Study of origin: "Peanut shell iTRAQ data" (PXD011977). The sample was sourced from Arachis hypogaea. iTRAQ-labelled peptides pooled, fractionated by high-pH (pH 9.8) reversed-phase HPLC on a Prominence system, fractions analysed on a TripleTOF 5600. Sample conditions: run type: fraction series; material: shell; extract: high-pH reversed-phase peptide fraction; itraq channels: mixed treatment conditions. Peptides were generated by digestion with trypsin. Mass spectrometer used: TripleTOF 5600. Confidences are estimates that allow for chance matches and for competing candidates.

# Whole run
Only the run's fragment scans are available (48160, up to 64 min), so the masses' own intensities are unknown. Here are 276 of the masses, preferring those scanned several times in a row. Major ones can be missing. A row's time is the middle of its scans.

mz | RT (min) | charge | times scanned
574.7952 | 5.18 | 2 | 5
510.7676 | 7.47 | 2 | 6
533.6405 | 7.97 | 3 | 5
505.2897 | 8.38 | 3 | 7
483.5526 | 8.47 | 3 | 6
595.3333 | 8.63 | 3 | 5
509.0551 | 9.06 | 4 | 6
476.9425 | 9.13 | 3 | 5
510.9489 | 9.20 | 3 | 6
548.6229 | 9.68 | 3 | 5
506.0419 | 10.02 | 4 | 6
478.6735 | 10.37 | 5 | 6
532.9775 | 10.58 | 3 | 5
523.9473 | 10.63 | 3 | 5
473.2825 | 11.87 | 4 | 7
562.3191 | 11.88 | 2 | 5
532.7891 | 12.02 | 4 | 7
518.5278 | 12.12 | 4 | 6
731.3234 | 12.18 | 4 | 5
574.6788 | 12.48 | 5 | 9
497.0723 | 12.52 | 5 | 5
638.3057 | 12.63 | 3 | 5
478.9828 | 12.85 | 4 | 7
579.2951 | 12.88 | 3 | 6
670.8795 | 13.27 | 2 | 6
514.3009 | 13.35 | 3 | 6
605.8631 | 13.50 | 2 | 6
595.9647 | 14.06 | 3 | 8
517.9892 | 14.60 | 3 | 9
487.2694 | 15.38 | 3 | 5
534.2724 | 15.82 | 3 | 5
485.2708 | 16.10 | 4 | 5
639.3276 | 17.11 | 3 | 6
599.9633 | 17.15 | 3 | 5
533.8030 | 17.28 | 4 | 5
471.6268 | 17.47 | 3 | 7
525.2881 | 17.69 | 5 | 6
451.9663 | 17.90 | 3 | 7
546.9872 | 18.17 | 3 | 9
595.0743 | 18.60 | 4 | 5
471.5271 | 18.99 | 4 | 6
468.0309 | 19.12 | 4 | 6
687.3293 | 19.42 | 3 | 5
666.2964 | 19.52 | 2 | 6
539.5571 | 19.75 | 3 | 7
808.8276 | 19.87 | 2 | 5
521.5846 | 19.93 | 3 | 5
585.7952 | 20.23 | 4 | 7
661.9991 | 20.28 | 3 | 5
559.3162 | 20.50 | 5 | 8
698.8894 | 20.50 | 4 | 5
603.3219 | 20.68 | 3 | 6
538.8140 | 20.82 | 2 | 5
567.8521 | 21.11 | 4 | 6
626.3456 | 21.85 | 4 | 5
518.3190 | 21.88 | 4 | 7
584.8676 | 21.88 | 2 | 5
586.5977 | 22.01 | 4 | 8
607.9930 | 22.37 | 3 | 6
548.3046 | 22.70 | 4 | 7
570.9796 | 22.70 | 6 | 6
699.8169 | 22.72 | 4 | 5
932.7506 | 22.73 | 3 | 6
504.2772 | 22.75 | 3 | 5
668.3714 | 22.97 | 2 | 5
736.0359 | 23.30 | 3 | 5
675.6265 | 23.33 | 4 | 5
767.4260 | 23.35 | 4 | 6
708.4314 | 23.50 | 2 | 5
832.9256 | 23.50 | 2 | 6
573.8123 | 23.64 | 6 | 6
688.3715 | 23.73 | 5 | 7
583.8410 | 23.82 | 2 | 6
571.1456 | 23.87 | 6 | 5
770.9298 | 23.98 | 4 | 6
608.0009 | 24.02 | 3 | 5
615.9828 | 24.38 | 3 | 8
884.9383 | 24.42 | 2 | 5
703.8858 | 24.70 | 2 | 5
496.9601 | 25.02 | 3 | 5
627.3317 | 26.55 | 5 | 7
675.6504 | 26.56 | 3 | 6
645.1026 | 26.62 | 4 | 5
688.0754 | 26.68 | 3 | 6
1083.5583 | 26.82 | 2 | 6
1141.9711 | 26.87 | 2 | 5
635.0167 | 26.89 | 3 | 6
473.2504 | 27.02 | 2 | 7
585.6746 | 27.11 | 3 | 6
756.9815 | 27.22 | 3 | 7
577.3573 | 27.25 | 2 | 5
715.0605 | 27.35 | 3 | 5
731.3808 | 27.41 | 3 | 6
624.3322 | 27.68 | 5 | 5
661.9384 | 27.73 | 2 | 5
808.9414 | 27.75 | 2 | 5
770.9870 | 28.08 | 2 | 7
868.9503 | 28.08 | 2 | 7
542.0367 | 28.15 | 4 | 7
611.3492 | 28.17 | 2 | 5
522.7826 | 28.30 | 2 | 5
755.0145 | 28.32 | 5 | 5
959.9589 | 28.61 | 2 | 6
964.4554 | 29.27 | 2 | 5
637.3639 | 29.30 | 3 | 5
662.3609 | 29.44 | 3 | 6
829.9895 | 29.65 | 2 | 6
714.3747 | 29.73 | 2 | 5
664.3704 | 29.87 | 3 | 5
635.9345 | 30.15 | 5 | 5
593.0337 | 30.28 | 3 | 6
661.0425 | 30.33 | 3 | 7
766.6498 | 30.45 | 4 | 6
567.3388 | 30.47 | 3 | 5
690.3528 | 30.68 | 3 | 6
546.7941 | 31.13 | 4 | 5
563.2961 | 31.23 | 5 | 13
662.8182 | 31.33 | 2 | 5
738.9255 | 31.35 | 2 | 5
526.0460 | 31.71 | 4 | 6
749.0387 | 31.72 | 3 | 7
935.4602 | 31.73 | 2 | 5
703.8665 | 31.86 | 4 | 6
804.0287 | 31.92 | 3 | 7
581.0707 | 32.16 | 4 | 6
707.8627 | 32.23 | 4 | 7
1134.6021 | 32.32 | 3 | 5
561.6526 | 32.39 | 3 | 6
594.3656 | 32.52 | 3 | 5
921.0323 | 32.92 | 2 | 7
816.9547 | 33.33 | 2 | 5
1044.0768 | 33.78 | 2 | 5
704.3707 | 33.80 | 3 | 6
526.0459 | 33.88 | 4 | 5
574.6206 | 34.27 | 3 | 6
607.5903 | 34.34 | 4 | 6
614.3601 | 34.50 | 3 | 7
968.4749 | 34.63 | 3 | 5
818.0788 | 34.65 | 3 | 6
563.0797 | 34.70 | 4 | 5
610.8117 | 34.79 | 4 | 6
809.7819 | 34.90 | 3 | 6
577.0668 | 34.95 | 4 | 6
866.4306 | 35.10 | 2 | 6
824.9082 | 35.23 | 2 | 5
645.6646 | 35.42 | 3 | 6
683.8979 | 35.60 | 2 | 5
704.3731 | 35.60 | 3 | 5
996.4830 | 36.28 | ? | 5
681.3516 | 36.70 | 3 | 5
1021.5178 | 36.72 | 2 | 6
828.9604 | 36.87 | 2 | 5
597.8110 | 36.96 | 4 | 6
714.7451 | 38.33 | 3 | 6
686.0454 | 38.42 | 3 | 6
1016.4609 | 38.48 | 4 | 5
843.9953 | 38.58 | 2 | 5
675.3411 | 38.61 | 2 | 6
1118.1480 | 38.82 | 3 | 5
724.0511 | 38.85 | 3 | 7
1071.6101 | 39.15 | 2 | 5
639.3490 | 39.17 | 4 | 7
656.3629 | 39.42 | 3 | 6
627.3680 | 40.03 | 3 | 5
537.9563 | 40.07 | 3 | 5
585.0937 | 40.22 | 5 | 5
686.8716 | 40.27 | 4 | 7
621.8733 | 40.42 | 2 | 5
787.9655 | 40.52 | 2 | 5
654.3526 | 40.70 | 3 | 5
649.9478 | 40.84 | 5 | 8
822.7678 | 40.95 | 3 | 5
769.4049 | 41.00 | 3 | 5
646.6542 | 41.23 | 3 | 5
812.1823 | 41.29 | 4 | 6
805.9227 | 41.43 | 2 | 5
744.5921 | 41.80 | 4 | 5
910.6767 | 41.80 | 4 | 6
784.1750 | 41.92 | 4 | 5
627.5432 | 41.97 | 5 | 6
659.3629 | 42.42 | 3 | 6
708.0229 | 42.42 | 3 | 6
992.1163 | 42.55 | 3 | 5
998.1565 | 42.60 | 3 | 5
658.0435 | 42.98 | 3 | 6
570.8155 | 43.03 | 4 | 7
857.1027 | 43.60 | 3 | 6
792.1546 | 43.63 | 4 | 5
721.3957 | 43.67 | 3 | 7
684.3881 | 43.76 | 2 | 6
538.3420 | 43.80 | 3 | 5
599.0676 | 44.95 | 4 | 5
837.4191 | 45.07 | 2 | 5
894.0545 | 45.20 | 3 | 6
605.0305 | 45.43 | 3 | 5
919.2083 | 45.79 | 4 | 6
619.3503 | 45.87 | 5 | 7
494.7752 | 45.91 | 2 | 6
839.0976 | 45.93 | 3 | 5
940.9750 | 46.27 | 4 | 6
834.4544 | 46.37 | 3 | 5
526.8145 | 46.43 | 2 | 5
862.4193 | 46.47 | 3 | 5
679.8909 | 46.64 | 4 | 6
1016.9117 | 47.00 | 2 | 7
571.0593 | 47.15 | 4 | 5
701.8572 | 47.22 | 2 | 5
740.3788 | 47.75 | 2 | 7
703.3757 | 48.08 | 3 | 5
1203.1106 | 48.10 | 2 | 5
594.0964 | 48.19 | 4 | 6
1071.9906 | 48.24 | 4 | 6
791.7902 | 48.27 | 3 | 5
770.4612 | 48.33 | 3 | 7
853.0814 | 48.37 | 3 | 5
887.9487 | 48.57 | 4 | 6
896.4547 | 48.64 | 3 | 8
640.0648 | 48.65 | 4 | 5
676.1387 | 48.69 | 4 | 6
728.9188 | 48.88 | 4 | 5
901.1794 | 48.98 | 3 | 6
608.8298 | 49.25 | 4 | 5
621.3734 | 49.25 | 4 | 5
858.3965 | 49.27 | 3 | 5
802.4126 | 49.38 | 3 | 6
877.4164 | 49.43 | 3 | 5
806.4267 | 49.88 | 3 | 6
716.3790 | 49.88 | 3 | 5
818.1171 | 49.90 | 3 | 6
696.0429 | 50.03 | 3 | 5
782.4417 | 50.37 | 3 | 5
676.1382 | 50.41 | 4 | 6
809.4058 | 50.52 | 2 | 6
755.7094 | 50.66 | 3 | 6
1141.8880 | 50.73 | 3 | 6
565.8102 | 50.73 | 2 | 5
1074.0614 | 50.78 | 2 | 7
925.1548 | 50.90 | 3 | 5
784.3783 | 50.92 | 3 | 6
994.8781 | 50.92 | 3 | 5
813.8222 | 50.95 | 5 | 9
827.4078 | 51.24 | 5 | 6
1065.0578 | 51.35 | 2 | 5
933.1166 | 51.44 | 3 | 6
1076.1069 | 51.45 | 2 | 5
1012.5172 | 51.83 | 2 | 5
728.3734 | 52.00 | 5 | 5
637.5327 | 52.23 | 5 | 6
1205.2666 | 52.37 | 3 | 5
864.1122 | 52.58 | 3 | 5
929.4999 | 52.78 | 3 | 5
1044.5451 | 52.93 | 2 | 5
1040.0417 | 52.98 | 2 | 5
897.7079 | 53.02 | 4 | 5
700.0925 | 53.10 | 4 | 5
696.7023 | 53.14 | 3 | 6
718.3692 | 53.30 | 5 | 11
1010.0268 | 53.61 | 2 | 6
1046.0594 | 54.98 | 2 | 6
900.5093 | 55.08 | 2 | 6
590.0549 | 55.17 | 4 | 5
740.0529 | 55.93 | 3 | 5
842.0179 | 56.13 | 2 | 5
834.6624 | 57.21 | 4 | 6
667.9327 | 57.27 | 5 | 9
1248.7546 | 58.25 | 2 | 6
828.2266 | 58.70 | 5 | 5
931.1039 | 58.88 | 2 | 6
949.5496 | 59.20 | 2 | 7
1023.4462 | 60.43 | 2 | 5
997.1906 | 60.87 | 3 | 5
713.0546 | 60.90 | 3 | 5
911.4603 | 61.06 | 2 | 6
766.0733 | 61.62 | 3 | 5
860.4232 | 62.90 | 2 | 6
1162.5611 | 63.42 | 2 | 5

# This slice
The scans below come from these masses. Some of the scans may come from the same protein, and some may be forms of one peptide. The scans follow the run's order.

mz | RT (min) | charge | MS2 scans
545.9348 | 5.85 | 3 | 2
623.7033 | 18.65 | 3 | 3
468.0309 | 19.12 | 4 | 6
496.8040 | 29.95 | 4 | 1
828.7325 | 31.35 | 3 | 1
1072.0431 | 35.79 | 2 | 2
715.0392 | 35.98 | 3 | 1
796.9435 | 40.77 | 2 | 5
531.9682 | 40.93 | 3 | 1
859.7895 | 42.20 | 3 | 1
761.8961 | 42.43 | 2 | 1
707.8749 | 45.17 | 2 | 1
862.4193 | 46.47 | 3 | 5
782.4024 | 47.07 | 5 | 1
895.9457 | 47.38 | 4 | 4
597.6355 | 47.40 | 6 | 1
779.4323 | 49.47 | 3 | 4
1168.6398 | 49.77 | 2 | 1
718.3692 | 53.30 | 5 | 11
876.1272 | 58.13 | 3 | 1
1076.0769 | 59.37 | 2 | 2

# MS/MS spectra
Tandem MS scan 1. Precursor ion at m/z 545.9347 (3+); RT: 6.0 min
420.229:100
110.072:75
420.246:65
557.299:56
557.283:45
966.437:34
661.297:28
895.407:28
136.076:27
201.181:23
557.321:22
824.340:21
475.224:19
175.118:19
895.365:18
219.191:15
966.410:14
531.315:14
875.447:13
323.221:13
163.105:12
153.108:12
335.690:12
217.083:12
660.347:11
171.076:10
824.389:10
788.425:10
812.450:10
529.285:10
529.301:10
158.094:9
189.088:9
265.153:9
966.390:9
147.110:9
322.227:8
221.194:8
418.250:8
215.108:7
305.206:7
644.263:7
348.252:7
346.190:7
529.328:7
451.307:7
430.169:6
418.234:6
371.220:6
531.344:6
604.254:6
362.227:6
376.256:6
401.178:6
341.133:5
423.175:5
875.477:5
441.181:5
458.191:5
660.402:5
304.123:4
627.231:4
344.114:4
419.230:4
Top hit: [iTRAQ8plex]-DHIAAYGEGNER
Conf.: confident
Ions assigned: 110.072 (H immonium), 136.076 (Y immonium), 158.094 (y1-NH3), 175.118 (y1), 335.690 (b3²⁺), 371.220 (b4²⁺), 401.178 (y3-NH3), 419.230 (int. IAAY), 420.246 (b1), 458.191 (y4-NH3), 475.224 (y4), 529.301 (a2), 557.299 (b2), 644.263 (y6-NH3), 661.297 (y6), 812.450 (b5), 824.340 (y7), 895.407 (y8), 966.437 (y9)

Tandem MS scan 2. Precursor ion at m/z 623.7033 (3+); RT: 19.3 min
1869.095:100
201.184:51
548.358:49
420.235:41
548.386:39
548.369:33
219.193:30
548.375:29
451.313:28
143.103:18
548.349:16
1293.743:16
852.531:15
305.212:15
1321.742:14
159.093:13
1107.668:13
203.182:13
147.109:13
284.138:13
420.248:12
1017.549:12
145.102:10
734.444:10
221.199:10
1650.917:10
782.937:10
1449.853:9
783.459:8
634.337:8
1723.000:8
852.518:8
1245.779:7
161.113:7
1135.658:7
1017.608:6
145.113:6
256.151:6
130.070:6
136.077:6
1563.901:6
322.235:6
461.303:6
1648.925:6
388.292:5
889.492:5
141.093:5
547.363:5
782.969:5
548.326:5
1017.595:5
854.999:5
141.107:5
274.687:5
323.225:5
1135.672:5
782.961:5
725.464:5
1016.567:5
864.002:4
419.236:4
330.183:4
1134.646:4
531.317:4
Top hit: [iTRAQ8plex]-DK[iTRAQ8plex]PWWPK[iTRAQ8plex]
Conf.: confident
Ions assigned: 159.093 (W immonium), 274.687 (y2²⁺), 305.212 (intact tag), 420.235 (b1), 451.313 (y1), 548.369 (y2), 734.444 (y3), 852.531 (b2), 1017.595 (y5), 1107.668 (a4), 1135.672 (b4), 1293.743 (a5), 1321.742 (b5), 1449.853 (y6), 1869.095 (precursor)

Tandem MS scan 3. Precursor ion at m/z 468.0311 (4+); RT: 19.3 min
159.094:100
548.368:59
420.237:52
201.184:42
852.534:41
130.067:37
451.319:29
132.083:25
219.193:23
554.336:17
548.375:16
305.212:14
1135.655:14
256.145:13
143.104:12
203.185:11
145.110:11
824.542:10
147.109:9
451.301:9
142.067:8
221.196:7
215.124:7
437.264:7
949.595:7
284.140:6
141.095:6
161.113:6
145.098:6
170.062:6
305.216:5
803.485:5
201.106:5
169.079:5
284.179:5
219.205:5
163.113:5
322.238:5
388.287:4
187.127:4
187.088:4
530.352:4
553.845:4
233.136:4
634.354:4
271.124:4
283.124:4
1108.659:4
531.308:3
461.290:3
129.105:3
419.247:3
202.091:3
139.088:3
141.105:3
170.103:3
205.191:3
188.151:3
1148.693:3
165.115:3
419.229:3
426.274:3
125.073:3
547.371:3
Same neutral mass as scan 2, in a different charge state and at about the same time. Recurring here: scan 2's b1, b2, b4, y1 and y2.
Top hit: [iTRAQ8plex]-DK[iTRAQ8plex]PWWPK[iTRAQ8plex]
Conf.: confident
Ions assigned: 159.094 (W immonium), 256.145 (int. PW-CO), 284.140 (int. PW), 305.212 (intact tag), 420.237 (b1), 451.319 (y1), 548.368 (y2), 824.542 (a2), 852.534 (b2), 949.595 (b3), 1135.655 (b4)

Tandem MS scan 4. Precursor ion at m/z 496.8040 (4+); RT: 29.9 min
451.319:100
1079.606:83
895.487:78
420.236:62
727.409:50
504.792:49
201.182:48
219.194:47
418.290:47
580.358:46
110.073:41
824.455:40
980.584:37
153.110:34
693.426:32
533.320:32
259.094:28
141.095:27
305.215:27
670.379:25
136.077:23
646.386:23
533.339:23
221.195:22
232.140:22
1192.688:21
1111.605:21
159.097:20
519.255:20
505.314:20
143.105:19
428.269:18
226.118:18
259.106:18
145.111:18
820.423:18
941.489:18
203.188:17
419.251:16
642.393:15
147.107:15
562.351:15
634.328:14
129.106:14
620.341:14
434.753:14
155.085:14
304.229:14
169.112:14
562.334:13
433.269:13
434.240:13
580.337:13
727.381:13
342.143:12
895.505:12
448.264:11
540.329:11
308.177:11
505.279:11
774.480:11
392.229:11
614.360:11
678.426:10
Top hit: [iTRAQ8plex]-DIHGPALALVLEK[iTRAQ8plex]
Conf.: confident
Ions assigned: 110.073 (H immonium), 226.118 (int. GPA), 420.236 (b1), 451.319 (y1), 504.792 (b7²⁺), 533.320 (b2), 562.351 (y2-H2O), 580.358 (y2), 642.393 (a3), 646.386 (b10²⁺), 670.379 (b3), 727.409 (b4), 774.480 (y12-NH3²⁺), 824.455 (b5), 895.487 (b6), 1079.606 (b8), 1192.688 (b9)

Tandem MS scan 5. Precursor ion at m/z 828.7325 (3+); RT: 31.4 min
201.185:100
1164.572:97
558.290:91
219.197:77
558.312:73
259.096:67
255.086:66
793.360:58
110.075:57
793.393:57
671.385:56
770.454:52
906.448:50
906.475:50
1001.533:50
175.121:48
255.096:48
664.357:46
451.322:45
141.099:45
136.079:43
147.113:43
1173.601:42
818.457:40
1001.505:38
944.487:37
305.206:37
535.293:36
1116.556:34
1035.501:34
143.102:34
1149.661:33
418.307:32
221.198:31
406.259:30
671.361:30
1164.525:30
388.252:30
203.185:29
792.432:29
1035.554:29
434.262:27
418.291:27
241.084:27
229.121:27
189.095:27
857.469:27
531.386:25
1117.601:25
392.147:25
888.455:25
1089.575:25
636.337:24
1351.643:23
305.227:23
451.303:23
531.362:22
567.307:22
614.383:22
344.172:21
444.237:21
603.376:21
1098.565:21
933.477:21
Top hit: [iTRAQ8plex]-TEEEIEEFGDGSSVLPNTAR
Conf.: confident
Ions assigned: 175.121 (y1), 406.259 (b1), 535.293 (b2), 558.290 (y5), 664.357 (b3), 671.385 (y6), 770.454 (y7), 793.393 (b4), 857.469 (y8), 888.455 (b5-H2O), 906.475 (b5), 1001.533 (y10), 1035.501 (b6), 1098.565 (y11-H2O), 1116.556 (y11), 1164.572 (b7), 1173.601 (y12)

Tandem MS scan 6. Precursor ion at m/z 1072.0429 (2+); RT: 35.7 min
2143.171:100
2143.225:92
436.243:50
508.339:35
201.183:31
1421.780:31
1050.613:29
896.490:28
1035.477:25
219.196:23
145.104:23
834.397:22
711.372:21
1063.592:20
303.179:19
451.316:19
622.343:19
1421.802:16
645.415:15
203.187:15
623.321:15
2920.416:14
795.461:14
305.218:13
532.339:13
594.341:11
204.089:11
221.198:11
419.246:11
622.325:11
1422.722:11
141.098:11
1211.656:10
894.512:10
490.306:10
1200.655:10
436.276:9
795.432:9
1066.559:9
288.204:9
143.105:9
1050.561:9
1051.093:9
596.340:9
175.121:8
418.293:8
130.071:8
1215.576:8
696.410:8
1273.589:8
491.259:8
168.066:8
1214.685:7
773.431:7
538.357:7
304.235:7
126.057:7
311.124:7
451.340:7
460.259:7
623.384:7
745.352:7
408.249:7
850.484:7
Top hit: [iTRAQ8plex]-MWPDGWTAVTADGK[iTRAQ8plex]
Conf.: fairly confident
Ions assigned: 408.249 (a1), 436.243 (b1), 451.316 (y1), 508.339 (y2), 594.341 (a2), 622.325 (b2), 795.461 (y5), 834.397 (b4), 894.512 (y6)

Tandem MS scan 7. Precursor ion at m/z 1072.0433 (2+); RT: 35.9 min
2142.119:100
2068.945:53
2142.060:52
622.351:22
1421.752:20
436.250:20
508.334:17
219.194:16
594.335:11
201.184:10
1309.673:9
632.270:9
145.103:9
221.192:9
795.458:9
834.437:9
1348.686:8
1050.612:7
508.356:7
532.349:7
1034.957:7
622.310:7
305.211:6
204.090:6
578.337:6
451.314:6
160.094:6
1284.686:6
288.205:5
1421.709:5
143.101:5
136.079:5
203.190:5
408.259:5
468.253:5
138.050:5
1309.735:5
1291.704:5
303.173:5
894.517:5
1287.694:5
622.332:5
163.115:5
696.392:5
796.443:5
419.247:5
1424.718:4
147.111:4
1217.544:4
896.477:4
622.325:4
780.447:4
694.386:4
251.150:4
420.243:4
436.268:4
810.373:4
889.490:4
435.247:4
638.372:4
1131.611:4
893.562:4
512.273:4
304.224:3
The same precursor as scan 6 and at about the same time. The peaks in common include that scan's b1, b2, y1, y2, y5 and y6.
Top hit: [iTRAQ8plex]-MWPDGWTAVTADGK[iTRAQ8plex]
Conf.: confident
Ions assigned: 305.211 (intact tag), 408.259 (a1), 436.250 (b1), 451.314 (y1), 508.334 (y2), 594.335 (a2), 622.332 (b2), 795.458 (y5), 894.517 (y6), 1291.704 (y10-H2O), 1348.686 (b9), 1424.718 (y11)

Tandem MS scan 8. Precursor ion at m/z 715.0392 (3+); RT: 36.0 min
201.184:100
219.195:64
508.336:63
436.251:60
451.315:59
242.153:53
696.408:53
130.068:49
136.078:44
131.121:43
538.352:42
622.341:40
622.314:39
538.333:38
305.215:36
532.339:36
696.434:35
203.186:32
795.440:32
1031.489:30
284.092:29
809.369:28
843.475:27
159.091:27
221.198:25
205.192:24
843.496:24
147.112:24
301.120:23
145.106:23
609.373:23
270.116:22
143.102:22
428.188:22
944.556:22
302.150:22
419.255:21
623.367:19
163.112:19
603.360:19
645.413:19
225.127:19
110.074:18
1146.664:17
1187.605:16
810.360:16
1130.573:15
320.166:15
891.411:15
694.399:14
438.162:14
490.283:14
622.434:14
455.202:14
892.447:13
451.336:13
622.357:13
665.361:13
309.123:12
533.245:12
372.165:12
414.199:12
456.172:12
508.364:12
Same neutral mass as scan 7, at another charge and at about the same time. Shared peaks include that scan's b1, y1, y2 and y5.
Top hit: [iTRAQ8plex]-MWPDGWTAVTADGK[iTRAQ8plex]
Conf.: confident
Ions assigned: 159.091 (W immonium), 436.251 (b1), 451.315 (y1), 508.336 (y2), 623.367 (y3), 694.399 (y4), 795.440 (y5)

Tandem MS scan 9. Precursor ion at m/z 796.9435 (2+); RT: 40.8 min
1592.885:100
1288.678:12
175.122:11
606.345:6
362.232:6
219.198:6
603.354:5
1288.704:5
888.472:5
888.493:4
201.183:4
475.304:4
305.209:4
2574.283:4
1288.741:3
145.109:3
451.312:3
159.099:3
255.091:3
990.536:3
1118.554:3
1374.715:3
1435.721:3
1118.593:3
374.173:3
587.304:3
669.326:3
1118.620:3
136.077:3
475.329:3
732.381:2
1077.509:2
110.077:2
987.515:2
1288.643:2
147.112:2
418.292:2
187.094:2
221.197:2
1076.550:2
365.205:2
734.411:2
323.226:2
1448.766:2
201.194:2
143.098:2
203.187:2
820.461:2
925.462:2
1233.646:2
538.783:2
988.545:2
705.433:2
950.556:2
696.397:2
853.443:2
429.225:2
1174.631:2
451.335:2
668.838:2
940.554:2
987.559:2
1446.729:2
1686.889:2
Top hit: [iTRAQ8plex]-GLMVGVELVTDR
Conf.: fairly confident
Ions assigned: 175.122 (y1), 362.232 (b1), 374.173 (y3-NH3), 475.329 (b2), 603.354 (y5), 705.433 (b4), 732.381 (y6), 888.472 (y8), 987.559 (y9), 1118.593 (y10)

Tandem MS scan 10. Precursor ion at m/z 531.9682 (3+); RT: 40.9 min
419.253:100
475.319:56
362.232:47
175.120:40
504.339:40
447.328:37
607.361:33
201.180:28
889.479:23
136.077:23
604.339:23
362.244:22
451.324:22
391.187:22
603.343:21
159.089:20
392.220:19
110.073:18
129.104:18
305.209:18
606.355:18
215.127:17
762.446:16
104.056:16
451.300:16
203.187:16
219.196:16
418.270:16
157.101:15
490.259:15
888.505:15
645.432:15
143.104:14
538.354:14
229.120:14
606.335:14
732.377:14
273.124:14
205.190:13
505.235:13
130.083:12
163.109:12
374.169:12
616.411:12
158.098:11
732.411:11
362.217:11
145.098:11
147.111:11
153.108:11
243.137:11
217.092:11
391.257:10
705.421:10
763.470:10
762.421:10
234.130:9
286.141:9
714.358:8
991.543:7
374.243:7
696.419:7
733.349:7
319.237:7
Top hit: [iTRAQ8plex]-GLMVGVELVTDR via the M+1 peak
Conf.: confident
Ions assigned: 175.120 (y1), 305.209 (intact tag), 362.232 (b1), 374.169 (y3-NH3), 391.187 (y3), 447.328 (a2), 475.319 (b2), 490.259 (y4), 603.343 (y5), 606.355 (b3), 607.361 (b3 13C), 705.421 (b4), 732.377 (y6), 762.446 (b5)

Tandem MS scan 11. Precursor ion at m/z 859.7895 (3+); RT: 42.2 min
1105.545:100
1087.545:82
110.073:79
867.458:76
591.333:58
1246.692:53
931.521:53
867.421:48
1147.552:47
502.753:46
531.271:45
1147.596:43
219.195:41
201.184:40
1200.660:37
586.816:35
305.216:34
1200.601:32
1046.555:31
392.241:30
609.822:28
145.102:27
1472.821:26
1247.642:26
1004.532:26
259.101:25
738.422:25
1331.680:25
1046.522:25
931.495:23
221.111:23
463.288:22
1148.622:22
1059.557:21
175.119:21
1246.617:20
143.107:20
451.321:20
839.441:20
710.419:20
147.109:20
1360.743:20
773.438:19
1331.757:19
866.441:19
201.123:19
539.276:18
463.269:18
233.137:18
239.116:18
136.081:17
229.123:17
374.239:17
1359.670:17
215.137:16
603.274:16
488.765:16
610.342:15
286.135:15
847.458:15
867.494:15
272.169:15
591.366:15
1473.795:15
Top hit: [iTRAQ8plex]-SAQFEHTLLVTDTGVEVLTGR
Conf.: confident
Ions assigned: 110.073 (H immonium), 175.119 (y1), 392.241 (b1), 463.288 (b2), 502.753 (b6²⁺), 591.333 (b3), 609.822 (b8²⁺), 738.422 (b4), 773.438 (y7), 847.458 (y16-NH3²⁺), 867.458 (b5), 931.521 (y9), 1046.555 (y10), 1087.545 (b7-H2O), 1105.545 (b7), 1147.596 (y11), 1472.821 (y14)

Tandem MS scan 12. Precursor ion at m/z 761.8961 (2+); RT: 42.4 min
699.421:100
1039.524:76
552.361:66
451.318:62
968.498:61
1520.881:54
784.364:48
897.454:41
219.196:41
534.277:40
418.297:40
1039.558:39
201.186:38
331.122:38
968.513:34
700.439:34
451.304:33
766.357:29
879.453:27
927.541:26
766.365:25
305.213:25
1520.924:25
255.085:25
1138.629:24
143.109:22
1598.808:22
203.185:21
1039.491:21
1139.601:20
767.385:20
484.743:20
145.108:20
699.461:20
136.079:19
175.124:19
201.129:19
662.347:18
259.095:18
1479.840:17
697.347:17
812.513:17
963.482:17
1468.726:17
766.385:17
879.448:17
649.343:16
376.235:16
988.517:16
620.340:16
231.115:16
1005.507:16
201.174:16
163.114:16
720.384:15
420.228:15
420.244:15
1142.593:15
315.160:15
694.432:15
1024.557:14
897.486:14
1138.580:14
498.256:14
Top hit: unidentified
A peptide near this m/z would explain some peaks: [iTRAQ8plex]-DNYSLAAVTNDIFTK[iTRAQ8plex]/3 at m/z 760.73, with 451.318 (y1), 697.347 (b3), 812.513 (y4), 927.541 (y5), 968.498 (b6), 1468.726 (b11)

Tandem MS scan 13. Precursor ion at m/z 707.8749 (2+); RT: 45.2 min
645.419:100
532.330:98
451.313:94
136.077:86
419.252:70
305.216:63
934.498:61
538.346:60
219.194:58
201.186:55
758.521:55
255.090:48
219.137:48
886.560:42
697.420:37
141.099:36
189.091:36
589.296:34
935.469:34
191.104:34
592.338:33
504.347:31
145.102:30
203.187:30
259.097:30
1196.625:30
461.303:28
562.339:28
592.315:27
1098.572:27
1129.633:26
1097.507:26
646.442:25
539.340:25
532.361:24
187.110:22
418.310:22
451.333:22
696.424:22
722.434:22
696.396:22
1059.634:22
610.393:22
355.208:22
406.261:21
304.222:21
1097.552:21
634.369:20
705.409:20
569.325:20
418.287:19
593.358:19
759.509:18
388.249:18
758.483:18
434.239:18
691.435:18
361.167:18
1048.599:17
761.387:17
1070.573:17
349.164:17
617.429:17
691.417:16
Top hit: [iTRAQ8plex]-TWVQDYVSL
Conf.: leaning
Ions assigned: 136.077 (Y immonium), 219.137 (y2), 305.216 (intact tag), 406.261 (b1), 592.338 (b2), 691.417 (b3), 934.498 (b5), 1097.552 (b6), 1196.625 (b7)

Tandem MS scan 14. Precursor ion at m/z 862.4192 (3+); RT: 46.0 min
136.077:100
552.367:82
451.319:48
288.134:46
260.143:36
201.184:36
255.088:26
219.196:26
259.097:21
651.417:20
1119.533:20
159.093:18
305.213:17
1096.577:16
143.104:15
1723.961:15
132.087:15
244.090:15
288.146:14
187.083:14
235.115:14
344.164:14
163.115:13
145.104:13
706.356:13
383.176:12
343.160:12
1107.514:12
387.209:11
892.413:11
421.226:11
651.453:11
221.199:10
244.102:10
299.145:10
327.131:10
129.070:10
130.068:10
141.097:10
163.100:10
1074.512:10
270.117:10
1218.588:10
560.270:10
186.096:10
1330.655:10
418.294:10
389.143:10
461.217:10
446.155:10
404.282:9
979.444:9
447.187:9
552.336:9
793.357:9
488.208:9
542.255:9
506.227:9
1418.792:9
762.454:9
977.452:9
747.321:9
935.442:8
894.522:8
Top hit: TWVQDYVSLYYASDNEVTK[iTRAQ8plex]
Conf.: confident
Ions assigned: 136.077 (Y immonium), 159.093 (W immonium), 260.143 (a2), 288.134 (b2), 305.213 (intact tag), 343.160 (int. VQD), 387.209 (b3), 446.155 (int. SDNE), 451.319 (y1), 506.227 (int. VQDY), 552.367 (y2), 762.454 (y4-H2O), 793.357 (b6), 892.413 (b7), 894.522 (y5), 979.444 (b8), 1074.512 (b9-H2O), 1096.577 (y7), 1330.655 (y9)

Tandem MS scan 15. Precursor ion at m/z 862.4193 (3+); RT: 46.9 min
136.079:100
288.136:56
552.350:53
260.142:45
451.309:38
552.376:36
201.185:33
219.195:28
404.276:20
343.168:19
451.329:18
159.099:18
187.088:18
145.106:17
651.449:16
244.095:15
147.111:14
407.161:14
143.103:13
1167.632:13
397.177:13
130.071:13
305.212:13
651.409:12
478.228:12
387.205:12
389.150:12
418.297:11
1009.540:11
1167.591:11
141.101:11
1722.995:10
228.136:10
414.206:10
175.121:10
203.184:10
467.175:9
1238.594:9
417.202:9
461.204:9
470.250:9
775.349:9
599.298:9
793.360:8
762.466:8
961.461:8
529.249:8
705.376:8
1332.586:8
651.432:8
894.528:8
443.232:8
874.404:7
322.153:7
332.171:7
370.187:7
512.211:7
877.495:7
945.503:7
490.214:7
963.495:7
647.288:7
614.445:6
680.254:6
Same precursor as scan 14. Recurring here: that scan's b2, b3, b6, y1, y2 and y5.
Top hit: TWVQDYVSLYYASDNEVTK[iTRAQ8plex]
Conf.: fairly confident
Ions assigned: 136.079 (Y immonium), 260.142 (a2), 288.136 (b2), 387.205 (b3), 407.161 (int. QDY), 451.329 (y1), 529.249 (int. WVQD), 552.376 (y2), 651.432 (y3), 762.466 (y4-H2O), 775.349 (b6-H2O), 793.360 (b6), 874.404 (b7-H2O), 877.495 (y5-NH3), 894.528 (y5), 961.461 (b8-H2O), 1009.540 (y6), 1167.632 (y8), 1238.594 (b10-NH3)

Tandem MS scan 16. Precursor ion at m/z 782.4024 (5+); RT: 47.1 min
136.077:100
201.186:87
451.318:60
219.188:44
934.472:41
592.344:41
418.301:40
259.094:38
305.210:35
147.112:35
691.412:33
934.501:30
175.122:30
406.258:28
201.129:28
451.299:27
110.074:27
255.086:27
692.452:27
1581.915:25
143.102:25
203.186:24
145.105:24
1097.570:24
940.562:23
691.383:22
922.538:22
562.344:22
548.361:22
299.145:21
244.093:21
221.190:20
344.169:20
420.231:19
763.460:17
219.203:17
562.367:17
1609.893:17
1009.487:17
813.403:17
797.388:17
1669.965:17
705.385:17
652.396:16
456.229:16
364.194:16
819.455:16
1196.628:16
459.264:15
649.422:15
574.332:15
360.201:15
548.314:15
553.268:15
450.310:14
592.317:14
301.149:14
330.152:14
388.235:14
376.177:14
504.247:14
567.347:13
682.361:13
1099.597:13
Top hit: [iTRAQ8plex]-TWVQDYVSLYYASDNEVTK[iTRAQ8plex]DTELQK[iTRAQ8plex]
Conf.: fairly confident
Ions assigned: 136.077 (Y immonium), 305.210 (intact tag), 406.258 (b1), 451.318 (y1), 562.344 (y2-NH3), 574.332 (b2-H2O), 592.344 (b2), 691.412 (b3), 692.452 (y3), 819.455 (b4), 922.538 (y5), 934.501 (b5), 1097.570 (b6), 1196.628 (b7), 1669.965 (y9)

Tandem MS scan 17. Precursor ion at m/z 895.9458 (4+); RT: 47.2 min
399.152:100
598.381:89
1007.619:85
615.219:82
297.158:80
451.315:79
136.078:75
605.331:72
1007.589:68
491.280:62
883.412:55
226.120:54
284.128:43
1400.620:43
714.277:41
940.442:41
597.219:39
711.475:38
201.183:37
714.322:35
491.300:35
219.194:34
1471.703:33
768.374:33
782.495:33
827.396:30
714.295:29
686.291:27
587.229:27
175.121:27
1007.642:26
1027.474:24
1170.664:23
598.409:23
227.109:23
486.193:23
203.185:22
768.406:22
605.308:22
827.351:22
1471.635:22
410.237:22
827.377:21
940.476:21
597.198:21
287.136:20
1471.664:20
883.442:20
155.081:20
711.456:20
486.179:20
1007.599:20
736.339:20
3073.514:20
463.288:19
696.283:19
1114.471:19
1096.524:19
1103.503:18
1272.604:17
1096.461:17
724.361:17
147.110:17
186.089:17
Top hit: [iTRAQ8plex]-WNYDGSSTGQAPGEDSEVILYPQAIFK[iTRAQ8plex]
Conf.: confident
Ions assigned: 136.078 (Y immonium), 410.237 (int. PQAI), 451.315 (y1), 463.288 (a1), 486.179 (int. PGEDS), 491.300 (b1), 598.381 (y2), 605.331 (b2), 615.219 (int. PGEDSE), 711.475 (y3), 768.406 (b3), 782.495 (y4), 883.412 (b4), 940.442 (b5), 1007.619 (y6), 1027.474 (b6), 1170.664 (y7), 1272.604 (b9), 1400.620 (b10), 1471.664 (b11), 3073.514 (y26-NH3)

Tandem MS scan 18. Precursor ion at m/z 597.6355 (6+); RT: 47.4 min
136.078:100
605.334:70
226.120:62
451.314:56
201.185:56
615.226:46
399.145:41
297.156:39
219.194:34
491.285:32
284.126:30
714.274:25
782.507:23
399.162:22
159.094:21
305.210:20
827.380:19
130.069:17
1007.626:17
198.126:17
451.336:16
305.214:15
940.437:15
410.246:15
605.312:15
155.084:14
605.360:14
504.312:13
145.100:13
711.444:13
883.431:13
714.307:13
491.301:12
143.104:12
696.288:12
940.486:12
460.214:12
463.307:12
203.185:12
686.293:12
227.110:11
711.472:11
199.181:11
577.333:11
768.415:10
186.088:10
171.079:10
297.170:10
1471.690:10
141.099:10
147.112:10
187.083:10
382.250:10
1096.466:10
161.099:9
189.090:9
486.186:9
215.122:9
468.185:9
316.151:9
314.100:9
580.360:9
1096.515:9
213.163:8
The same neutral mass as scan 17, at another charge and at about the same time. The peaks in common include that scan's b2, b4, b5, b11, y1, y3, y4 and y6.
Top hit: [iTRAQ8plex]-WNYDGSSTGQAPGEDSEVILYPQAIFK[iTRAQ8plex]
Conf.: fairly confident
Ions assigned: 136.078 (Y immonium), 159.094 (W immonium), 226.120 (int. APG), 284.126 (int. PGE), 297.156 (int. QAP), 305.214 (intact tag), 316.151 (int. SEV), 451.314 (y1), 486.186 (int. PGEDS), 491.285 (b1), 504.312 (y6²⁺), 577.333 (a2), 605.334 (b2), 615.226 (int. PGEDSE), 711.472 (y3), 782.507 (y4), 883.431 (b4), 940.437 (b5), 1007.626 (y6), 1096.515 (b7-H2O), 1471.690 (b11)

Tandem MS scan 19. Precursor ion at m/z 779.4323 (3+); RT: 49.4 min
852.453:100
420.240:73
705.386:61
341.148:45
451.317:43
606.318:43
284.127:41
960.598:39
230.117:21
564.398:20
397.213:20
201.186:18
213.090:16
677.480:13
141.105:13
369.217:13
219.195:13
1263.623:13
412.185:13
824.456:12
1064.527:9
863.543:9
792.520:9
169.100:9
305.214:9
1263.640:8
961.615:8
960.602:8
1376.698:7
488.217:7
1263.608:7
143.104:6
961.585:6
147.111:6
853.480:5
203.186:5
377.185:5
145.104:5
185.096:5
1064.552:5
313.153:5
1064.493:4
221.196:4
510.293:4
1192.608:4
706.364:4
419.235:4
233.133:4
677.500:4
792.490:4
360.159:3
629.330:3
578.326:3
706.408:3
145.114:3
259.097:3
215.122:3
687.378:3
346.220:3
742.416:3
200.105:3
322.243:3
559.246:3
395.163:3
Top hit: [iTRAQ8plex]-N[Deamidated]WVFPDQALPADLIK[iTRAQ8plex]
Conf.: confident
Ions assigned: 305.214 (intact tag), 412.185 (int. PDQA), 420.240 (b1), 451.317 (y1), 510.293 (int. PADLI), 564.398 (y2), 578.326 (a2), 606.318 (b2), 677.480 (y3), 687.378 (b3-H2O), 705.386 (b3), 792.520 (y4), 824.456 (a4), 852.453 (b4), 863.543 (y5), 960.602 (y6), 1064.527 (b6), 1192.608 (b7), 1263.623 (b8), 1376.698 (b9)

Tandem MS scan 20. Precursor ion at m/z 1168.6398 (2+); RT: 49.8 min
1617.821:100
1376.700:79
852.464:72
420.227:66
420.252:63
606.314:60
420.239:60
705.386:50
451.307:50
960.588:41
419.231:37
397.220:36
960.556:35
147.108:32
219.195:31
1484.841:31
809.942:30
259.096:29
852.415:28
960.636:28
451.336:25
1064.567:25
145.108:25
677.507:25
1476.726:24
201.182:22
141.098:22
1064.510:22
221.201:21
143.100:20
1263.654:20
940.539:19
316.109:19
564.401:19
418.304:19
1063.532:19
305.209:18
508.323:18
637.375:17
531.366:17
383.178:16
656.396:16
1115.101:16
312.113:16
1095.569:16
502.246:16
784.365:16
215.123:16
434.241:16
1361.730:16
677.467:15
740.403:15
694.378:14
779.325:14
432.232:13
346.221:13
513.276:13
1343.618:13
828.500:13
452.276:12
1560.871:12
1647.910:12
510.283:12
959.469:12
The same neutral mass as scan 19, in a different charge state and at about the same time. Recurring here: scan 19's b1, b2, b3, b4, b9, y2 and y6.
Top hit: [iTRAQ8plex]-N[Deamidated]WVFPDQALPADLIK[iTRAQ8plex]
Conf.: confident
Ions assigned: 305.209 (intact tag), 420.239 (b1), 564.401 (y2), 606.314 (b2), 705.386 (b3), 852.464 (b4), 960.588 (y6), 1263.654 (b8), 1376.700 (b9), 1484.841 (y11)

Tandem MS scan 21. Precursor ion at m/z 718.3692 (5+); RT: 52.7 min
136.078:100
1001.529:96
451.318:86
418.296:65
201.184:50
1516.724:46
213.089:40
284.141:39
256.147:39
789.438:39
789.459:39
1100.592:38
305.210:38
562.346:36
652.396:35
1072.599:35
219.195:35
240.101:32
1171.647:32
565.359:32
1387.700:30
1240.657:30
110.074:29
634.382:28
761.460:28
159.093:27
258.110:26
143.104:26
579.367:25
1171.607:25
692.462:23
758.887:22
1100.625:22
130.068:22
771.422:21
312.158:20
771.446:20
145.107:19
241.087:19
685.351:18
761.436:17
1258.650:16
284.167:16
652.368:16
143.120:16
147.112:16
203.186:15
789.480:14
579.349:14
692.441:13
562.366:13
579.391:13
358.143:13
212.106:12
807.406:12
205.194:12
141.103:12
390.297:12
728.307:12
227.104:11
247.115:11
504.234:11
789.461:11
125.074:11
Top hit: [iTRAQ8plex]-IFSHPDVASEEPWYGIEQEYTLLQK[iTRAQ8plex]
Conf.: confident
Ions assigned: 110.074 (H immonium), 136.078 (Y immonium), 159.093 (W immonium), 227.104 (int. EP), 284.141 (int. PW), 305.210 (intact tag), 390.297 (a1), 418.296 (b1), 451.318 (y1), 562.346 (y2-NH3), 565.359 (b2), 579.367 (y2), 634.382 (b3-H2O), 652.396 (b3), 685.351 (b10-H2O²⁺), 692.462 (y3), 758.887 (b11²⁺), 761.460 (a4), 771.446 (b4-H2O), 789.459 (b4), 807.406 (b12²⁺), 1001.529 (b6), 1072.599 (a7), 1100.592 (b7), 1171.647 (b8), 1240.657 (b9-H2O), 1258.650 (b9), 1387.700 (b10)

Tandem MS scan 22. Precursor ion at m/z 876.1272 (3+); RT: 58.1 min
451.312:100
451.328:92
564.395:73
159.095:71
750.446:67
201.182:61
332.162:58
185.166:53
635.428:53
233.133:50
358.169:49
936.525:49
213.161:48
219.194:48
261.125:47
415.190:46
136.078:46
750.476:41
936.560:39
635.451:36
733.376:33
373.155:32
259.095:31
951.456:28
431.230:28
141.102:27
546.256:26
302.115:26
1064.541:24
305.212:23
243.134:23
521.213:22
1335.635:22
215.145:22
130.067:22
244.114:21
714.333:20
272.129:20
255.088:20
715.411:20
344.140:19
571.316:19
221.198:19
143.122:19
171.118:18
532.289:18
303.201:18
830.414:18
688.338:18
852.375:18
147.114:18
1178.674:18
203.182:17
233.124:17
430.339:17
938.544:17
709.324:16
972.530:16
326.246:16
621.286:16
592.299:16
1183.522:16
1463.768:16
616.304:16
Top hit: LVIEDYPYAVDGLEIWDAIK[iTRAQ8plex]
Conf.: confident
Ions assigned: 136.078 (Y immonium), 185.166 (a2), 213.161 (b2), 305.212 (intact tag), 326.246 (b3), 332.162 (int. PYA), 431.230 (int. PYAV), 451.312 (y1), 546.256 (int. PYAVD), 564.395 (y2), 635.428 (y3), 733.376 (b6), 750.476 (y4), 830.414 (b7), 936.560 (y5), 1064.541 (b9), 1178.674 (y7), 1335.635 (b12)

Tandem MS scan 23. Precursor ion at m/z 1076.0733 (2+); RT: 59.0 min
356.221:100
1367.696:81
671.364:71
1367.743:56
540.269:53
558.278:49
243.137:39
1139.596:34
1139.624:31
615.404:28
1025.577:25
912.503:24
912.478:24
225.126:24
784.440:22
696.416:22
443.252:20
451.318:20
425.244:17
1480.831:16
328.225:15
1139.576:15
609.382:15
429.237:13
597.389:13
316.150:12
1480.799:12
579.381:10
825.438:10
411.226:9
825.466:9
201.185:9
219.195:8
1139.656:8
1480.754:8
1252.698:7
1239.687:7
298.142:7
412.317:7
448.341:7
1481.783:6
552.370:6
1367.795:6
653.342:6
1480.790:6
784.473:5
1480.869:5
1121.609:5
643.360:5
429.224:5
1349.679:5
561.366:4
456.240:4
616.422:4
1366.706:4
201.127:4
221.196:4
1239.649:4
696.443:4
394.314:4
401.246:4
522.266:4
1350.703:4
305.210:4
Top hit: no confident match

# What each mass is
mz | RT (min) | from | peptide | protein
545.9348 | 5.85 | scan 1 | [iTRAQ8plex]-DHIAAYGEGNER | Glutamine synthetase (A0A445D1F4)
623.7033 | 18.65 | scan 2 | [iTRAQ8plex]-DK[iTRAQ8plex]PWWPK[iTRAQ8plex] | Lipoxygenase (A0A6B9V5K7)
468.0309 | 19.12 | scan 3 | [iTRAQ8plex]-DK[iTRAQ8plex]PWWPK[iTRAQ8plex] | Lipoxygenase (A0A6B9V5K7)
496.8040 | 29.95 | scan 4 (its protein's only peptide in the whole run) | [iTRAQ8plex]-DIHGPALALVLEK[iTRAQ8plex] | Protein MOR1 (A0A444XT78) (rests on one peptide)
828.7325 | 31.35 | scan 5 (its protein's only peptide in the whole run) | [iTRAQ8plex]-TEEEIEEFGDGSSVLPNTAR | Elongation factor-like 1 (A0A445API4) (rests on one peptide)
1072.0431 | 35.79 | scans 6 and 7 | [iTRAQ8plex]-MWPDGWTAVTADGK[iTRAQ8plex] | Methionine aminopeptidase (A0A445E755)
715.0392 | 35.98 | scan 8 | [iTRAQ8plex]-MWPDGWTAVTADGK[iTRAQ8plex] | Methionine aminopeptidase (A0A445E755)
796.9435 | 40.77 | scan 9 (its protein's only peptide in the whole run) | [iTRAQ8plex]-GLMVGVELVTDR | alanine--glyoxylate transaminase (A0A445DS99) (rests on one peptide)
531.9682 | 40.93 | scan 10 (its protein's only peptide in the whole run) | [iTRAQ8plex]-GLMVGVELVTDR via the M+1 peak | alanine--glyoxylate transaminase (A0A445DS99) (rests on one peptide)
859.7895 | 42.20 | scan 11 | [iTRAQ8plex]-SAQFEHTLLVTDTGVEVLTGR | Methionine aminopeptidase (A0A445E755)
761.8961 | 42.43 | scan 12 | not assigned | -
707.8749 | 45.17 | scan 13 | [iTRAQ8plex]-TWVQDYVSL (uncertain) | Lipoxygenase (A0A6B9V5K7), if the peptide is right
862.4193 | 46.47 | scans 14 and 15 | TWVQDYVSLYYASDNEVTK[iTRAQ8plex] | Lipoxygenase (A0A6B9V5K7)
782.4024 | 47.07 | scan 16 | [iTRAQ8plex]-TWVQDYVSLYYASDNEVTK[iTRAQ8plex]DTELQK[iTRAQ8plex] | Lipoxygenase (A0A6B9V5K7)
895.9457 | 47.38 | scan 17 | [iTRAQ8plex]-WNYDGSSTGQAPGEDSEVILYPQAIFK[iTRAQ8plex] | Glutamine synthetase (A0A445D1F4)
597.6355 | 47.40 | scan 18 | [iTRAQ8plex]-WNYDGSSTGQAPGEDSEVILYPQAIFK[iTRAQ8plex] | Glutamine synthetase (A0A445D1F4)
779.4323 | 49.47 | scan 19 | [iTRAQ8plex]-N[Deamidated]WVFPDQALPADLIK[iTRAQ8plex] | Lipoxygenase (A0A6B9V5K7)
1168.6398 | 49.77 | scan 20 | [iTRAQ8plex]-N[Deamidated]WVFPDQALPADLIK[iTRAQ8plex] | Lipoxygenase (A0A6B9V5K7)
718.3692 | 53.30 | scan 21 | [iTRAQ8plex]-IFSHPDVASEEPWYGIEQEYTLLQK[iTRAQ8plex] | Glutamine synthetase (A0A445D1F4)
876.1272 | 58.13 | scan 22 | LVIEDYPYAVDGLEIWDAIK[iTRAQ8plex] | Lipoxygenase (A0A6B9V5K7)
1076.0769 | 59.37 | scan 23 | not assigned | -

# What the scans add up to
- Scans 1, 17, 18 and 21: 3 peptides of Glutamine synthetase (Ahy_A05g022752, A0A445D1F4). These scans cover residues 54-80, 114-138 and 280-291 of its 357 residues.
- Scans 2, 3, 14, 15, 16, 19, 20 and 22: 5 peptides of Lipoxygenase (DS421_19g647410, A0A6B9V5K7). These scans cover residues 602-616, 632-676 and 691-697 of its 867 residues. Scan 13 may belong here too.
- Scans 6, 7, 8 and 11: 2 peptides of Methionine aminopeptidase (Ahy_A02g005431, A0A445E755). These scans cover residues 354-367 and 369-389 of its 402 residues.